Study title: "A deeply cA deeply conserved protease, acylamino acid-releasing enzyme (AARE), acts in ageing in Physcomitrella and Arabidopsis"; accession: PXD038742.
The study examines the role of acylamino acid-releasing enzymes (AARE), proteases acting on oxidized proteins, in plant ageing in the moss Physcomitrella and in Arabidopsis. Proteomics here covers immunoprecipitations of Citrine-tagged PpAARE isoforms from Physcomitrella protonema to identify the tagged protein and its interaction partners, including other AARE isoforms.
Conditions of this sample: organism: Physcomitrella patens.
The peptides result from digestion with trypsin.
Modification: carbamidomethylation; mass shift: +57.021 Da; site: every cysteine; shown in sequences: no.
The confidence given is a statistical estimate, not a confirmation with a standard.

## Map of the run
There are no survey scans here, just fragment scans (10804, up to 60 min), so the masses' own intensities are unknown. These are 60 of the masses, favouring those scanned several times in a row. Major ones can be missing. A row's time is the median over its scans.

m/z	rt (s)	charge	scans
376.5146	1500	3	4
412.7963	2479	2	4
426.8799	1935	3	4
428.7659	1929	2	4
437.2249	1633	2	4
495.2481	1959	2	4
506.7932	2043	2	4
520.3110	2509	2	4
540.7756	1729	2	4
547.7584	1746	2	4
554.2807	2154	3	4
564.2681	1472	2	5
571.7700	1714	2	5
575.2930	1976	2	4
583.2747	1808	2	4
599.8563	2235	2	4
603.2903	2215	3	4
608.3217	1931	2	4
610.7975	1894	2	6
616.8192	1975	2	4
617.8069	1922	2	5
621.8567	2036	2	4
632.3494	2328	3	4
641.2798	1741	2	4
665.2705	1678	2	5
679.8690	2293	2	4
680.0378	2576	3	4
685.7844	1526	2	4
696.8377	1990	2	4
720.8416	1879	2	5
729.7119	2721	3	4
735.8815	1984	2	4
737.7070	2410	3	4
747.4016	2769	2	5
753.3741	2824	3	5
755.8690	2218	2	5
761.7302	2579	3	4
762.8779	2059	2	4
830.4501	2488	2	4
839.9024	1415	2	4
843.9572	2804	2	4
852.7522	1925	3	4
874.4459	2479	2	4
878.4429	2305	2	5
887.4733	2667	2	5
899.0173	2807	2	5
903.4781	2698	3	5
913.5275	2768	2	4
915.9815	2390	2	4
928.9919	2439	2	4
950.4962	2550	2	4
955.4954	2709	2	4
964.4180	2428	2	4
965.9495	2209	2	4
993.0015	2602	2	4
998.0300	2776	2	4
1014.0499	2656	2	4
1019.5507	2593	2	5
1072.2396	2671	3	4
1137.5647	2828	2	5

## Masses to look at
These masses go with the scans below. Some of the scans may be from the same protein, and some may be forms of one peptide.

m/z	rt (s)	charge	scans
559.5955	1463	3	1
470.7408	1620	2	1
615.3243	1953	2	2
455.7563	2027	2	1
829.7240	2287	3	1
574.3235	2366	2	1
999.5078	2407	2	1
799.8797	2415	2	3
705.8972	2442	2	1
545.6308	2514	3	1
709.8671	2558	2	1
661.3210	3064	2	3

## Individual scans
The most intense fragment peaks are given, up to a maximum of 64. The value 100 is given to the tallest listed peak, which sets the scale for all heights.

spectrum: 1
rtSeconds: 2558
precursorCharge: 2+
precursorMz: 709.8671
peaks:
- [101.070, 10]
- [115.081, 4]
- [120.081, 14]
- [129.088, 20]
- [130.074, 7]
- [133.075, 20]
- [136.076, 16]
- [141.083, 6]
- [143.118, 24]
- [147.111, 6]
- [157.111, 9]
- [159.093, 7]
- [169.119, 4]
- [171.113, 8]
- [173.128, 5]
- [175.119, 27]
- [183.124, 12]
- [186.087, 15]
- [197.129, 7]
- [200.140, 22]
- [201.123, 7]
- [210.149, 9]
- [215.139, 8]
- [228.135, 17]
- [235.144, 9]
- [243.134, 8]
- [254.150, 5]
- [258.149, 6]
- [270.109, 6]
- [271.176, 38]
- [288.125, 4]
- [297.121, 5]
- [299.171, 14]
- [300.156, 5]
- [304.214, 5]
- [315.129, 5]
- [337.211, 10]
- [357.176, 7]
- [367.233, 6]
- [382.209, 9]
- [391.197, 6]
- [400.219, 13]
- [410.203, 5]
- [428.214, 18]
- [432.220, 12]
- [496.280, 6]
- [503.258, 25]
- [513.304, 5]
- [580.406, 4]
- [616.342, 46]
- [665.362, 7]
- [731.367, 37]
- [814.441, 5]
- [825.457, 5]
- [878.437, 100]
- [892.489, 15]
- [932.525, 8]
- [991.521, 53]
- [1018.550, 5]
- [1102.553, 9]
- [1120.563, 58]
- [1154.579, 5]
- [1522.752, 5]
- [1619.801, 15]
Fragment annotation:
101.070 a2+
120.081 imm(F)
143.118 internal-GI-CO
171.113 internal-GI
175.119 y1+
186.087 b3+
215.139 internal-IE-CO
228.135 internal-GGI
243.134 internal-IE
271.176 a4+
299.171 b4+
300.156 internal-GIE
357.176 internal-GGIE
400.219 a5+
410.203 b5-H2O+
428.214 b5+
432.220 y4+
503.258 y5+
616.342 y6+
731.367 y7+
878.437 y8+
991.521 y9+
1102.553 y10-H2O+
1120.563 y10+
Top candidate: AGGIEIFDIAGAER
Posterior probability: 0.99
Protein: Small-subunit processome Utp12 domain-containing protein (LOC112276850, A0A2K1IG24, Physcomitrium patens)

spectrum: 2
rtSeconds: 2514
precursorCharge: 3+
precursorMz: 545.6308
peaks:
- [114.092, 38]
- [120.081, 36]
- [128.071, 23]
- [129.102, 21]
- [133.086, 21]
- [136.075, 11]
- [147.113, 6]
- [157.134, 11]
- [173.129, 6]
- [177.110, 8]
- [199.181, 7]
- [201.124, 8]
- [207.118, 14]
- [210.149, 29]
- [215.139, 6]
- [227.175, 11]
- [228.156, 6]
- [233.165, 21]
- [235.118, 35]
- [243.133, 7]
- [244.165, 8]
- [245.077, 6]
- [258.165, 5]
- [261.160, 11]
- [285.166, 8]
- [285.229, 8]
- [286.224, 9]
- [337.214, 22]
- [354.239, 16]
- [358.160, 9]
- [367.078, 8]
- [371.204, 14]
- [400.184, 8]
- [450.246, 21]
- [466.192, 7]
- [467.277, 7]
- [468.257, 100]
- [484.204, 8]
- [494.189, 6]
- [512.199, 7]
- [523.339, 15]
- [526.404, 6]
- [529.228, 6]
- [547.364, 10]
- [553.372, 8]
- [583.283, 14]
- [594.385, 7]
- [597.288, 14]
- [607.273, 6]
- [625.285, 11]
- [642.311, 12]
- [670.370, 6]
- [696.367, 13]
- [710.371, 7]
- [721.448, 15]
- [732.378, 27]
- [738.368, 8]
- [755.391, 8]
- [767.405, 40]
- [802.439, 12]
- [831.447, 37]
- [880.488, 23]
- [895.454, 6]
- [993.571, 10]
Fragment annotation:
129.102 y1-H2O+
147.113 y1+
358.160 internal-DEL
371.204 y3+
400.184 b4+
450.246 y4-H2O+
468.257 y4+
512.199 b5-NH3+
529.228 b5+
583.283 y5+
625.285 b6-NH3+
642.311 b6+
696.367 y6+
738.368 b7-NH3+
755.391 b7+
767.405 y7+
880.488 y8+
993.571 y9+
Top candidate: LGNDELLLAIDPHSK
Posterior probability: 0.99
Protein: Translation initiation factor eIF2B subunit epsilon (LOC112289533, A0A2K1L8W6, Physcomitrium patens)

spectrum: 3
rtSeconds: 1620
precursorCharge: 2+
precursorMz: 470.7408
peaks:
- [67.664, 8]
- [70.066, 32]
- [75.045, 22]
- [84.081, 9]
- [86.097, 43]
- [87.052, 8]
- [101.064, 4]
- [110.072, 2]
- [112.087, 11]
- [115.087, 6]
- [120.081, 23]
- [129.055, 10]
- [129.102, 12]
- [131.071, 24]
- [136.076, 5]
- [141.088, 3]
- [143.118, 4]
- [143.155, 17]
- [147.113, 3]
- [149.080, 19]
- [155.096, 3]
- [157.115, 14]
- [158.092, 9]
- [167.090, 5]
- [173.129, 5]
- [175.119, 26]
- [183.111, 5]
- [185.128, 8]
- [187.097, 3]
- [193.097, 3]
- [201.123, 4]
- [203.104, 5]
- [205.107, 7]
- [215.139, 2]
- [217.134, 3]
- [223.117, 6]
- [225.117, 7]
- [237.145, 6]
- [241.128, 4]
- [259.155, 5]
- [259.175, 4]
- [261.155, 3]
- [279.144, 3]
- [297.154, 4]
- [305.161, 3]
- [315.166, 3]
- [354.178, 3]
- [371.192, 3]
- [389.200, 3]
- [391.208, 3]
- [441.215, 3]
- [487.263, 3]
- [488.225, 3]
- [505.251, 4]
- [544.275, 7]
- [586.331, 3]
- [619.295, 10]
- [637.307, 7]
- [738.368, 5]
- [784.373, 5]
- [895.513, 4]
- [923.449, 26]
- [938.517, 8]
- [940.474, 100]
Fragment annotation:
112.087 imm(R-NH3)
120.081 imm(F)
158.092 y1-NH3+
175.119 y1+
305.161 y2-NH3+
391.208 b3+
488.225 b4-NH3+
505.251 b4+
619.295 b5+
637.307 y5+
784.373 y6+
940.474 precursor+
Top candidate: RFSNNFR
Posterior probability: 0.99
Protein: Ribosomal protein L37 (PHYPA_012456, A0A2K1K2I4, Physcomitrium patens)

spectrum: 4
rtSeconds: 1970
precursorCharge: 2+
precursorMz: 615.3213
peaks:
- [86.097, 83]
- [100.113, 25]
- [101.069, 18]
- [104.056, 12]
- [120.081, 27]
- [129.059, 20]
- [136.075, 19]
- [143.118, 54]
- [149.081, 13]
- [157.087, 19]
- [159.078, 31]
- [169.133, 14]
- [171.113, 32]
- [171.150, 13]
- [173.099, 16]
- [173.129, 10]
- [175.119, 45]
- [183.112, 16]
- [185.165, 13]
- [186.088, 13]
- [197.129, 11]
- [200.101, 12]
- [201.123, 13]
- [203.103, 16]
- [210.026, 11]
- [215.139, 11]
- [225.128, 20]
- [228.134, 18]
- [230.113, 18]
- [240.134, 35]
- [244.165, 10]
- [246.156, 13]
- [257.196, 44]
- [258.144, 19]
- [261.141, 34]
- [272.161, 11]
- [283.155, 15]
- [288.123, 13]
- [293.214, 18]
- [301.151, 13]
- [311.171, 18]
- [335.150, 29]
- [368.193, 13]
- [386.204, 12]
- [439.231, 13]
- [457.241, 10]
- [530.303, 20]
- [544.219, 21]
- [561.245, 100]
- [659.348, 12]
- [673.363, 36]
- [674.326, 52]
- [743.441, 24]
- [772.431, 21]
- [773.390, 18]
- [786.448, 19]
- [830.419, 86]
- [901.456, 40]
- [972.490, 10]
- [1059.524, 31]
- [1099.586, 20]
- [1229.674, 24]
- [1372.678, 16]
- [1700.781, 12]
Fragment annotation:
86.097 imm(L/I)
143.118 a2+
159.078 internal-SA
171.113 b2+
175.119 y1+
200.101 internal-AAG
228.134 internal-AGV
230.113 internal-SAA
240.134 b3-H2O+
258.144 b3+
311.171 b4-H2O+
335.150 y2+
439.231 b6-H2O+
457.241 b6+
544.219 y4-NH3+
561.245 y4+
674.326 y5+
773.390 y6+
830.419 y7+
901.456 y8+
972.490 y9+
1059.524 y10+
Top candidate: AVSAAGVIPECR
Posterior probability: 0.99
Protein: Plastid ribosomal protein S21 (LOC112276899, A9RNE5, Physcomitrium patens)

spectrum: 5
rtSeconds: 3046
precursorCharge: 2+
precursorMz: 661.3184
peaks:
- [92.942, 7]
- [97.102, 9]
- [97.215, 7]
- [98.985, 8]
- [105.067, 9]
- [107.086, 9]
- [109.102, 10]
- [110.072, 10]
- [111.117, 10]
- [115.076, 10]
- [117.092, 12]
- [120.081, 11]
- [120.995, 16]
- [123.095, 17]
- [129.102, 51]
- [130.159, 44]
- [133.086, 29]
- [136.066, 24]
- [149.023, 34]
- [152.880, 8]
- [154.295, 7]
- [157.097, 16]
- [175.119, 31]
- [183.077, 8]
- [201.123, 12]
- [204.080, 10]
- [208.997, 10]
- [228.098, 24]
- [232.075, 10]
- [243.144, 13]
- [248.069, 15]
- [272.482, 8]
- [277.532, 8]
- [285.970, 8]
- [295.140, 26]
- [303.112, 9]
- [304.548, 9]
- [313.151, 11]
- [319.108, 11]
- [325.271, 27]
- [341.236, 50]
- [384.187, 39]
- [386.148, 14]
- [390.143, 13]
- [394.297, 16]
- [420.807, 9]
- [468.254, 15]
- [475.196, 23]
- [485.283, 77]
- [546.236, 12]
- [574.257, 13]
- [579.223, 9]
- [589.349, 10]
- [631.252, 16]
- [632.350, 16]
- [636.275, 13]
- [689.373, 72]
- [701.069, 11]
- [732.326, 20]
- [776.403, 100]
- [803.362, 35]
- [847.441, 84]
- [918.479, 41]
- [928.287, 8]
Fragment annotation: no assignments
Top candidate: unknown

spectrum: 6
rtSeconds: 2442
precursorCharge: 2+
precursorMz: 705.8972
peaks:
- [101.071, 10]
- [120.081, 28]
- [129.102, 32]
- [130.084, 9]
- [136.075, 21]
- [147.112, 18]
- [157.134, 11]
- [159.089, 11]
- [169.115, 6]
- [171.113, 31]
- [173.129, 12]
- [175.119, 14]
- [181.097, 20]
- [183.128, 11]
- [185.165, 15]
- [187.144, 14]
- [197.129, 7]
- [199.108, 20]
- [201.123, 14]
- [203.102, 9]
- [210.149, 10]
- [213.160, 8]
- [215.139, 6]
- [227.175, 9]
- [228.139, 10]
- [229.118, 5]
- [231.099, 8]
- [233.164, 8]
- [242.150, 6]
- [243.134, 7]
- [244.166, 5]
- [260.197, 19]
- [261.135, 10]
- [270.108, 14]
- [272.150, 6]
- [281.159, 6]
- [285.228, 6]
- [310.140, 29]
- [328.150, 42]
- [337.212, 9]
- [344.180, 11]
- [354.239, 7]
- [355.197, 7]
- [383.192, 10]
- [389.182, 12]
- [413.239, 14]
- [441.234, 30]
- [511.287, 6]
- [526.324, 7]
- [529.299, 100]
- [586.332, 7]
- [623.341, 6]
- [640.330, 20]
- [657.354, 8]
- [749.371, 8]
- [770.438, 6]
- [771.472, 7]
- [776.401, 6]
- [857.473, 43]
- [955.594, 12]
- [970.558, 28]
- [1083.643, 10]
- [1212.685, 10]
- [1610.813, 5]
Fragment annotation:
101.071 imm(Q)
129.102 y1-H2O+
130.084 y1-NH3+
147.112 y1+
171.113 a2+
173.129 internal-LS-CO
181.097 b2-H2O+
199.108 b2+
201.123 internal-LS
203.102 internal-TE-CO
215.139 internal-EL-CO
227.175 internal-LL
229.118 internal-DL
231.099 internal-TE
242.150 internal-IQ
243.134 internal-EL
260.197 y2+
270.108 internal-PGD
310.140 b3-H2O+
328.150 b3+
344.180 internal-TEL
383.192 internal-PGDL
413.239 a4+
441.234 b4+
511.287 y5-H2O+
529.299 y5+
623.341 b6-H2O+
640.330 y6-NH3+
657.354 y6+
770.438 y7+
857.473 y8+
970.558 y9+
1083.643 y10+
1212.685 y11+
Top candidate: PTELLSIQPGDLK
Posterior probability: 0.99
Protein: MSP domain-containing protein (LOC112273696, A0A2K1IVS0, Physcomitrium patens)

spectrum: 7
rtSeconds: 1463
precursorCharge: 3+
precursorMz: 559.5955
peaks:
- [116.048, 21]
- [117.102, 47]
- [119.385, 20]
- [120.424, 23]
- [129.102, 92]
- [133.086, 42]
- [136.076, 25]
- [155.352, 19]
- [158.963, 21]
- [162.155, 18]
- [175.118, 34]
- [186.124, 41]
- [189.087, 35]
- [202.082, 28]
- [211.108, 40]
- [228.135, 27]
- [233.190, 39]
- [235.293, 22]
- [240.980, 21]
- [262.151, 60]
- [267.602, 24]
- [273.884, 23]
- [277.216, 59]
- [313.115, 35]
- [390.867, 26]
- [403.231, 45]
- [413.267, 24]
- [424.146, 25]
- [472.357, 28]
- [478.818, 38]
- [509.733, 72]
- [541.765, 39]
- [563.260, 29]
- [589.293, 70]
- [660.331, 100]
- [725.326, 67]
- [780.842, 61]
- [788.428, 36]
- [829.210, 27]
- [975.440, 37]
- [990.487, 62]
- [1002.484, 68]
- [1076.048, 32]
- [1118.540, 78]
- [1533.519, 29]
Fragment annotation:
175.118 y1+
211.108 b2-NH3+
228.135 b2+
403.231 y3+
589.293 y5+
660.331 y6+
725.326 y13++
780.842 y14-NH3++
788.428 y7+
990.487 y9+
Top candidate: VQNSEESDKAGEVER
Posterior probability: 0.99
Protein: Uncharacterized protein (LOC112285777, A9SSR1, Physcomitrium patens)

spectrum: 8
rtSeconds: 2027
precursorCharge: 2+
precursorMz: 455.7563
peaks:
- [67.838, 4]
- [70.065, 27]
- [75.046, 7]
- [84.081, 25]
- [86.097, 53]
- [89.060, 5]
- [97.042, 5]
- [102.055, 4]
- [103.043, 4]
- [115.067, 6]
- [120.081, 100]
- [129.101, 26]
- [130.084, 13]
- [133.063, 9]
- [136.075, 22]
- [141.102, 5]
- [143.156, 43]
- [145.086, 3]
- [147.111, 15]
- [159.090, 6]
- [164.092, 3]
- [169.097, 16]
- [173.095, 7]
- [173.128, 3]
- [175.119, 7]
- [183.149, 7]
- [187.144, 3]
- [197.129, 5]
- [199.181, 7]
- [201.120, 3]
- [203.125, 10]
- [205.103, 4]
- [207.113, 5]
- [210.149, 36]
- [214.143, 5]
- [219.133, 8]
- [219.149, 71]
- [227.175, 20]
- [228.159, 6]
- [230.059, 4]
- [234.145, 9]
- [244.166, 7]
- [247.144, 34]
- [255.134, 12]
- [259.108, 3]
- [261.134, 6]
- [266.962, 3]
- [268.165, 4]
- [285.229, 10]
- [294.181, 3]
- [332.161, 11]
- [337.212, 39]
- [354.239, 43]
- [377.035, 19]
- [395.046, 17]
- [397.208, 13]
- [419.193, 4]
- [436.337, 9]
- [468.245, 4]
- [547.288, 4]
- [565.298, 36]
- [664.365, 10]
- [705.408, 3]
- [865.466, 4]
Fragment annotation:
70.065 imm(P)
84.081 imm(K-NH3)
120.081 imm(F)
129.101 y1-H2O+
136.075 imm(Y)
147.111 y1+
219.149 a2+
234.145 y2+
247.144 b2+
268.165 internal-VPA
332.161 internal-PAY
397.208 y3+
419.193 internal-PAYS
468.245 y4+
547.288 y5-H2O+
565.298 y5+
664.365 y6+
Top candidate: FVVPAYSK
Posterior probability: 0.99
Protein: Translation initiation factor eIF2B subunit epsilon (LOC112289533, A0A2K1L8W6, Physcomitrium patens)

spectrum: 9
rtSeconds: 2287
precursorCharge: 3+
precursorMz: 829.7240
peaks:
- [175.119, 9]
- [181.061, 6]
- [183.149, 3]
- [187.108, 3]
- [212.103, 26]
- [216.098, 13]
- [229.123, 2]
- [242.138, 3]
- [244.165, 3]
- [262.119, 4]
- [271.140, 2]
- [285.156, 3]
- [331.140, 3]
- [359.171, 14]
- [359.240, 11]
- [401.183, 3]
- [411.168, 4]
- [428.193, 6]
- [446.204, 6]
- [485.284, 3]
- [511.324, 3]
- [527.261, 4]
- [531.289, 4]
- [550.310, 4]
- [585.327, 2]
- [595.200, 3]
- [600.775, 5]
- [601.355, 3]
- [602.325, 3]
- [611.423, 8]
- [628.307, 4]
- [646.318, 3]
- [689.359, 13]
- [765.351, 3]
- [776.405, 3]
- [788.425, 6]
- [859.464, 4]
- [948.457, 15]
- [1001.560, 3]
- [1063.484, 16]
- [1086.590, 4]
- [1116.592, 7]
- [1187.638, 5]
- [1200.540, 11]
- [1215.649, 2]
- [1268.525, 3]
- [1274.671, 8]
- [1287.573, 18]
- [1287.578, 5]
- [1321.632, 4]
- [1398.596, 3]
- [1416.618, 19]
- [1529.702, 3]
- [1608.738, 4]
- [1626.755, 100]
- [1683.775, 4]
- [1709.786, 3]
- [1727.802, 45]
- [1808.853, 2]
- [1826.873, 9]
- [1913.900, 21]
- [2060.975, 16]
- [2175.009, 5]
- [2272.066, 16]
Fragment annotation:
175.119 y1+
187.108 internal-SV
212.103 internal-PN
216.098 b2+
229.123 y4-NH3++
262.119 internal-NF
285.156 a3+
359.171 internal-PNF
359.240 y3+
446.204 internal-PNFS
531.289 y5+
600.775 y11++
602.325 y6+
646.318 internal-PNFSVT
689.359 y7+
765.351 y14++
788.425 y8+
948.457 y9+
1063.484 y10+
1200.540 y11+
1287.573 y12+
1398.596 y13-H2O+
1416.618 y13+
1529.702 y14+
1608.738 y15-H2O+
1626.755 y15+
1709.786 y16-H2O+
1727.802 y16+
1808.853 y17-H2O+
1826.873 y17+
1913.900 y18+
2060.975 y19+
2175.009 y20+
2272.066 y21+
Top candidate: SQPNFSVTPIESHDCVSAGDALR
Posterior probability: 0.99
Protein: Translation initiation factor eIF2B subunit epsilon (LOC112289533, A0A2K1L8W6, Physcomitrium patens)

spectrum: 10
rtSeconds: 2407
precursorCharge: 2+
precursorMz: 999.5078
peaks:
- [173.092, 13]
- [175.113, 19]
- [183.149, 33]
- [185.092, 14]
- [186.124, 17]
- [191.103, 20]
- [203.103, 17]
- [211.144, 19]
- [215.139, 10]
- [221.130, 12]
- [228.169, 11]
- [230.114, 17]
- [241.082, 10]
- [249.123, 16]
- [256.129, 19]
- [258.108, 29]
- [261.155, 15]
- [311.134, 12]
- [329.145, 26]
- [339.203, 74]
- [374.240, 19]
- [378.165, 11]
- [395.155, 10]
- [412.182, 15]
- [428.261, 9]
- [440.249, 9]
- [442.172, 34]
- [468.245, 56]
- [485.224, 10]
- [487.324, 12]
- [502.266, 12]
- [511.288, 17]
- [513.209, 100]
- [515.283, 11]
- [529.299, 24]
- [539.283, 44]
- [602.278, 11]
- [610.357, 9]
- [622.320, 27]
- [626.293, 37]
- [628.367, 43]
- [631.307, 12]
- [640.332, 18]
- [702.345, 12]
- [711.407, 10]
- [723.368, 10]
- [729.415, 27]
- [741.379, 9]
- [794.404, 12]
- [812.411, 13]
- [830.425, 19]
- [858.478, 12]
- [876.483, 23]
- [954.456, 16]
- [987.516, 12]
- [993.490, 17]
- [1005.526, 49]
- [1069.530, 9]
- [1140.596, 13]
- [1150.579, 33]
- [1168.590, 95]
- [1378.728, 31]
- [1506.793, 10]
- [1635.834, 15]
Fragment annotation:
173.092 y2-H2O+
191.103 y2+
215.139 b2+
311.134 internal-QEA-H2O
329.145 internal-QEA
339.203 internal-PIQ
378.165 internal-TFE
468.245 internal-PIQE
502.266 internal-YPIQ
511.288 b5-H2O+
529.299 b5+
539.283 internal-PIQEA
602.278 y6-H2O+
610.357 b6-H2O+
628.367 b6+
640.332 internal-PIQEAT
711.407 b7-H2O+
729.415 b7+
812.411 y8-H2O+
830.425 y8+
858.478 b8-H2O+
876.483 b8+
987.516 b9-H2O+
993.490 y9+
1005.526 b9+
1140.596 a10+
1150.579 b10-H2O+
1168.590 b10+
1378.728 b12+
1506.793 b13+
1635.834 b14+
Top candidate: LTGKEVTFEYPIQEATTA
Posterior probability: 0.99
Protein: 40S ribosomal protein S7 (LOC112276175, A0A2K1IJW1, Physcomitrium patens)

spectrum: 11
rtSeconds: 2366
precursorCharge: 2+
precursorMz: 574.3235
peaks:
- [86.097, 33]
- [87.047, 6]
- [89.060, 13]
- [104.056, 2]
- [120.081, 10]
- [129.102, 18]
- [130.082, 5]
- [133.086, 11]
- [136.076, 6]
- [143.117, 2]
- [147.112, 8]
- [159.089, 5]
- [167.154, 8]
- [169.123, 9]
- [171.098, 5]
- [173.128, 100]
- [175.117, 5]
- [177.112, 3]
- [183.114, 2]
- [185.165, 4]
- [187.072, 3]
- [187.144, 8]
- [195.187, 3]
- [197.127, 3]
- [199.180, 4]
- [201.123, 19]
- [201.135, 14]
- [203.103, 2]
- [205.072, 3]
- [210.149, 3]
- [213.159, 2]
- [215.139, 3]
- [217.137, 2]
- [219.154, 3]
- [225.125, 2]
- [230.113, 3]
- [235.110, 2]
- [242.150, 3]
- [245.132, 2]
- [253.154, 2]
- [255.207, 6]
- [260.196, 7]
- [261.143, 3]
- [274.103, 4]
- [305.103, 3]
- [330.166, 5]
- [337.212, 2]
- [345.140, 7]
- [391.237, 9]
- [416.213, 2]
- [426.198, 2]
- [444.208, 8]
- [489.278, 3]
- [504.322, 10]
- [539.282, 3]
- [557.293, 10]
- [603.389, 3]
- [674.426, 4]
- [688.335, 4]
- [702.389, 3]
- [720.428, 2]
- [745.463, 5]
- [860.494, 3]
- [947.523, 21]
Fragment annotation:
86.097 imm(L/I)
129.102 y1-H2O+
147.112 y1+
173.128 a2+
183.114 b2-H2O+
185.165 internal-VL-CO
187.072 internal-DA
201.123 b2+
213.159 internal-VL
217.137 internal-LM-CO
242.150 internal-AAV
245.132 internal-LM
260.196 y2+
274.103 internal-SDA
345.140 internal-SDAA
391.237 y3+
504.322 y4+
603.389 y5+
674.426 y6+
745.463 y7+
860.494 y8+
947.523 y9+
Top candidate: TVSDAAVLMLK
Posterior probability: 0.99
Protein: ornithine carbamoyltransferase (A0A7I4EKS7, Physcomitrium patens)

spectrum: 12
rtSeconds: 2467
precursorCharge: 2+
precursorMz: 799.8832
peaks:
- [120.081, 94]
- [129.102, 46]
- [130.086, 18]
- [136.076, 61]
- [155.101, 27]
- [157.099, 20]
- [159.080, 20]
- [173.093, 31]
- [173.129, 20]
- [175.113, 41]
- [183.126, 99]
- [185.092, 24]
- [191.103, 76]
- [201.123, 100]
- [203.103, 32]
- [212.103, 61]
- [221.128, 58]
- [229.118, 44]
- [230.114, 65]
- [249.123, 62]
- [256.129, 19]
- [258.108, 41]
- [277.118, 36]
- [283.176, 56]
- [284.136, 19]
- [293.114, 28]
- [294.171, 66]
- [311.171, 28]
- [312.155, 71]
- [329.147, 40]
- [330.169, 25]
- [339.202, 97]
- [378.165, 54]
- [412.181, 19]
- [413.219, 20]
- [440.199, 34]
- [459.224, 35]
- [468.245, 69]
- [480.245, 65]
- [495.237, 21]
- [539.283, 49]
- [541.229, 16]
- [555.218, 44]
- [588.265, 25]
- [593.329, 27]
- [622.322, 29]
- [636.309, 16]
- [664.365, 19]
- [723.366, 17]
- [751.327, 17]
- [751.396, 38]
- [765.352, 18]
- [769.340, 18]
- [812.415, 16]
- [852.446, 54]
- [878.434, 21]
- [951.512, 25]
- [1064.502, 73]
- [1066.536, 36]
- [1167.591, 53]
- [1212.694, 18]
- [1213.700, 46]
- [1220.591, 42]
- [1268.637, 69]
Against scan 10, this peptide measures about 399.25 Da lighter. The peaks in common include that scan's y2+. Moved by the same mass: that scan's b6+ to 229.118 (b2+ here), b7+ to 330.169 (b3+ here), b10+ to 769.340 (b6+ here).
Fragment annotation:
120.081 imm(F)
136.076 imm(Y)
173.093 y2-H2O+
191.103 y2+
201.123 a2+
229.118 b2+
312.155 b3-H2O+
329.147 internal-QEA
330.169 b3+
339.202 internal-PIQ
378.165 internal-TFE
459.224 b4-H2O+
468.245 internal-PIQE
539.283 internal-PIQEA
541.229 internal-TFEY
588.265 b5-H2O+
751.327 b6-H2O+
769.340 b6+
812.415 y8-H2O+
Top candidate: EVTFEYPIQEATTA
Posterior probability: 0.90
Protein: 40S ribosomal protein S7 (LOC112276175, A0A2K1IJW1, Physcomitrium patens)
Another precursor seems to contribute: AGTVTTDVTSAIGEFK, 2+, precursor 798.91. Ions: b3+ 230.114, y4+ 480.245, y5+ 593.329, y6+ 664.365, y7+ 751.396, y8+ 852.446, y9+ 951.512, y10+ 1066.536, y11+ 1167.591, y12+ 1268.637

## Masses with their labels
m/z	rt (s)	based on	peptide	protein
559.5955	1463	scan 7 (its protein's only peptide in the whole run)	VQNSEESDKAGEVER	Uncharacterized protein (A9SSR1) (rests on one peptide)
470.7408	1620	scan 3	RFSNNFR	Ribosomal protein L37 (A0A2K1K2I4)
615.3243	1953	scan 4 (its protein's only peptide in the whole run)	AVSAAGVIPECR	Plastid ribosomal protein S21 (A9RNE5) (rests on one peptide)
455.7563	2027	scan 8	FVVPAYSK	Translation initiation factor eIF2B subunit epsilon (A0A2K1L8W6)
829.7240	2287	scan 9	SQPNFSVTPIESHDCVSAGDALR	Translation initiation factor eIF2B subunit epsilon (A0A2K1L8W6)
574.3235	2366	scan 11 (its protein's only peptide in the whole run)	TVSDAAVLMLK	ornithine carbamoyltransferase (A0A7I4EKS7) (rests on one peptide)
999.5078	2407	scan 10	LTGKEVTFEYPIQEATTA	40S ribosomal protein S7 (A0A2K1IJW1)
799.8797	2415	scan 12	EVTFEYPIQEATTA	40S ribosomal protein S7 (A0A2K1IJW1)
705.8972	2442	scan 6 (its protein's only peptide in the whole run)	PTELLSIQPGDLK	MSP domain-containing protein (A0A2K1IVS0) (rests on one peptide)
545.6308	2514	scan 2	LGNDELLLAIDPHSK	Translation initiation factor eIF2B subunit epsilon (A0A2K1L8W6)
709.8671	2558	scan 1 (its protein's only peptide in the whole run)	AGGIEIFDIAGAER	Small-subunit processome Utp12 domain-containing protein (A0A2K1IG24) (rests on one peptide)
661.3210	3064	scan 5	unlabelled	-

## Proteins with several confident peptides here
- Scans 2, 8 and 9: 3 peptides of Translation initiation factor eIF2B subunit epsilon (LOC112289533, A0A2K1L8W6, Physcomitrium patens). These scans cover residues 91-113, 175-189 and 430-437 of its 746 residues.
- Scans 10 and 12: 2 peptides of 40S ribosomal protein S7 (LOC112276175, A0A2K1IJW1, Physcomitrium patens). These scans cover residues 297-314 of its 314 residues.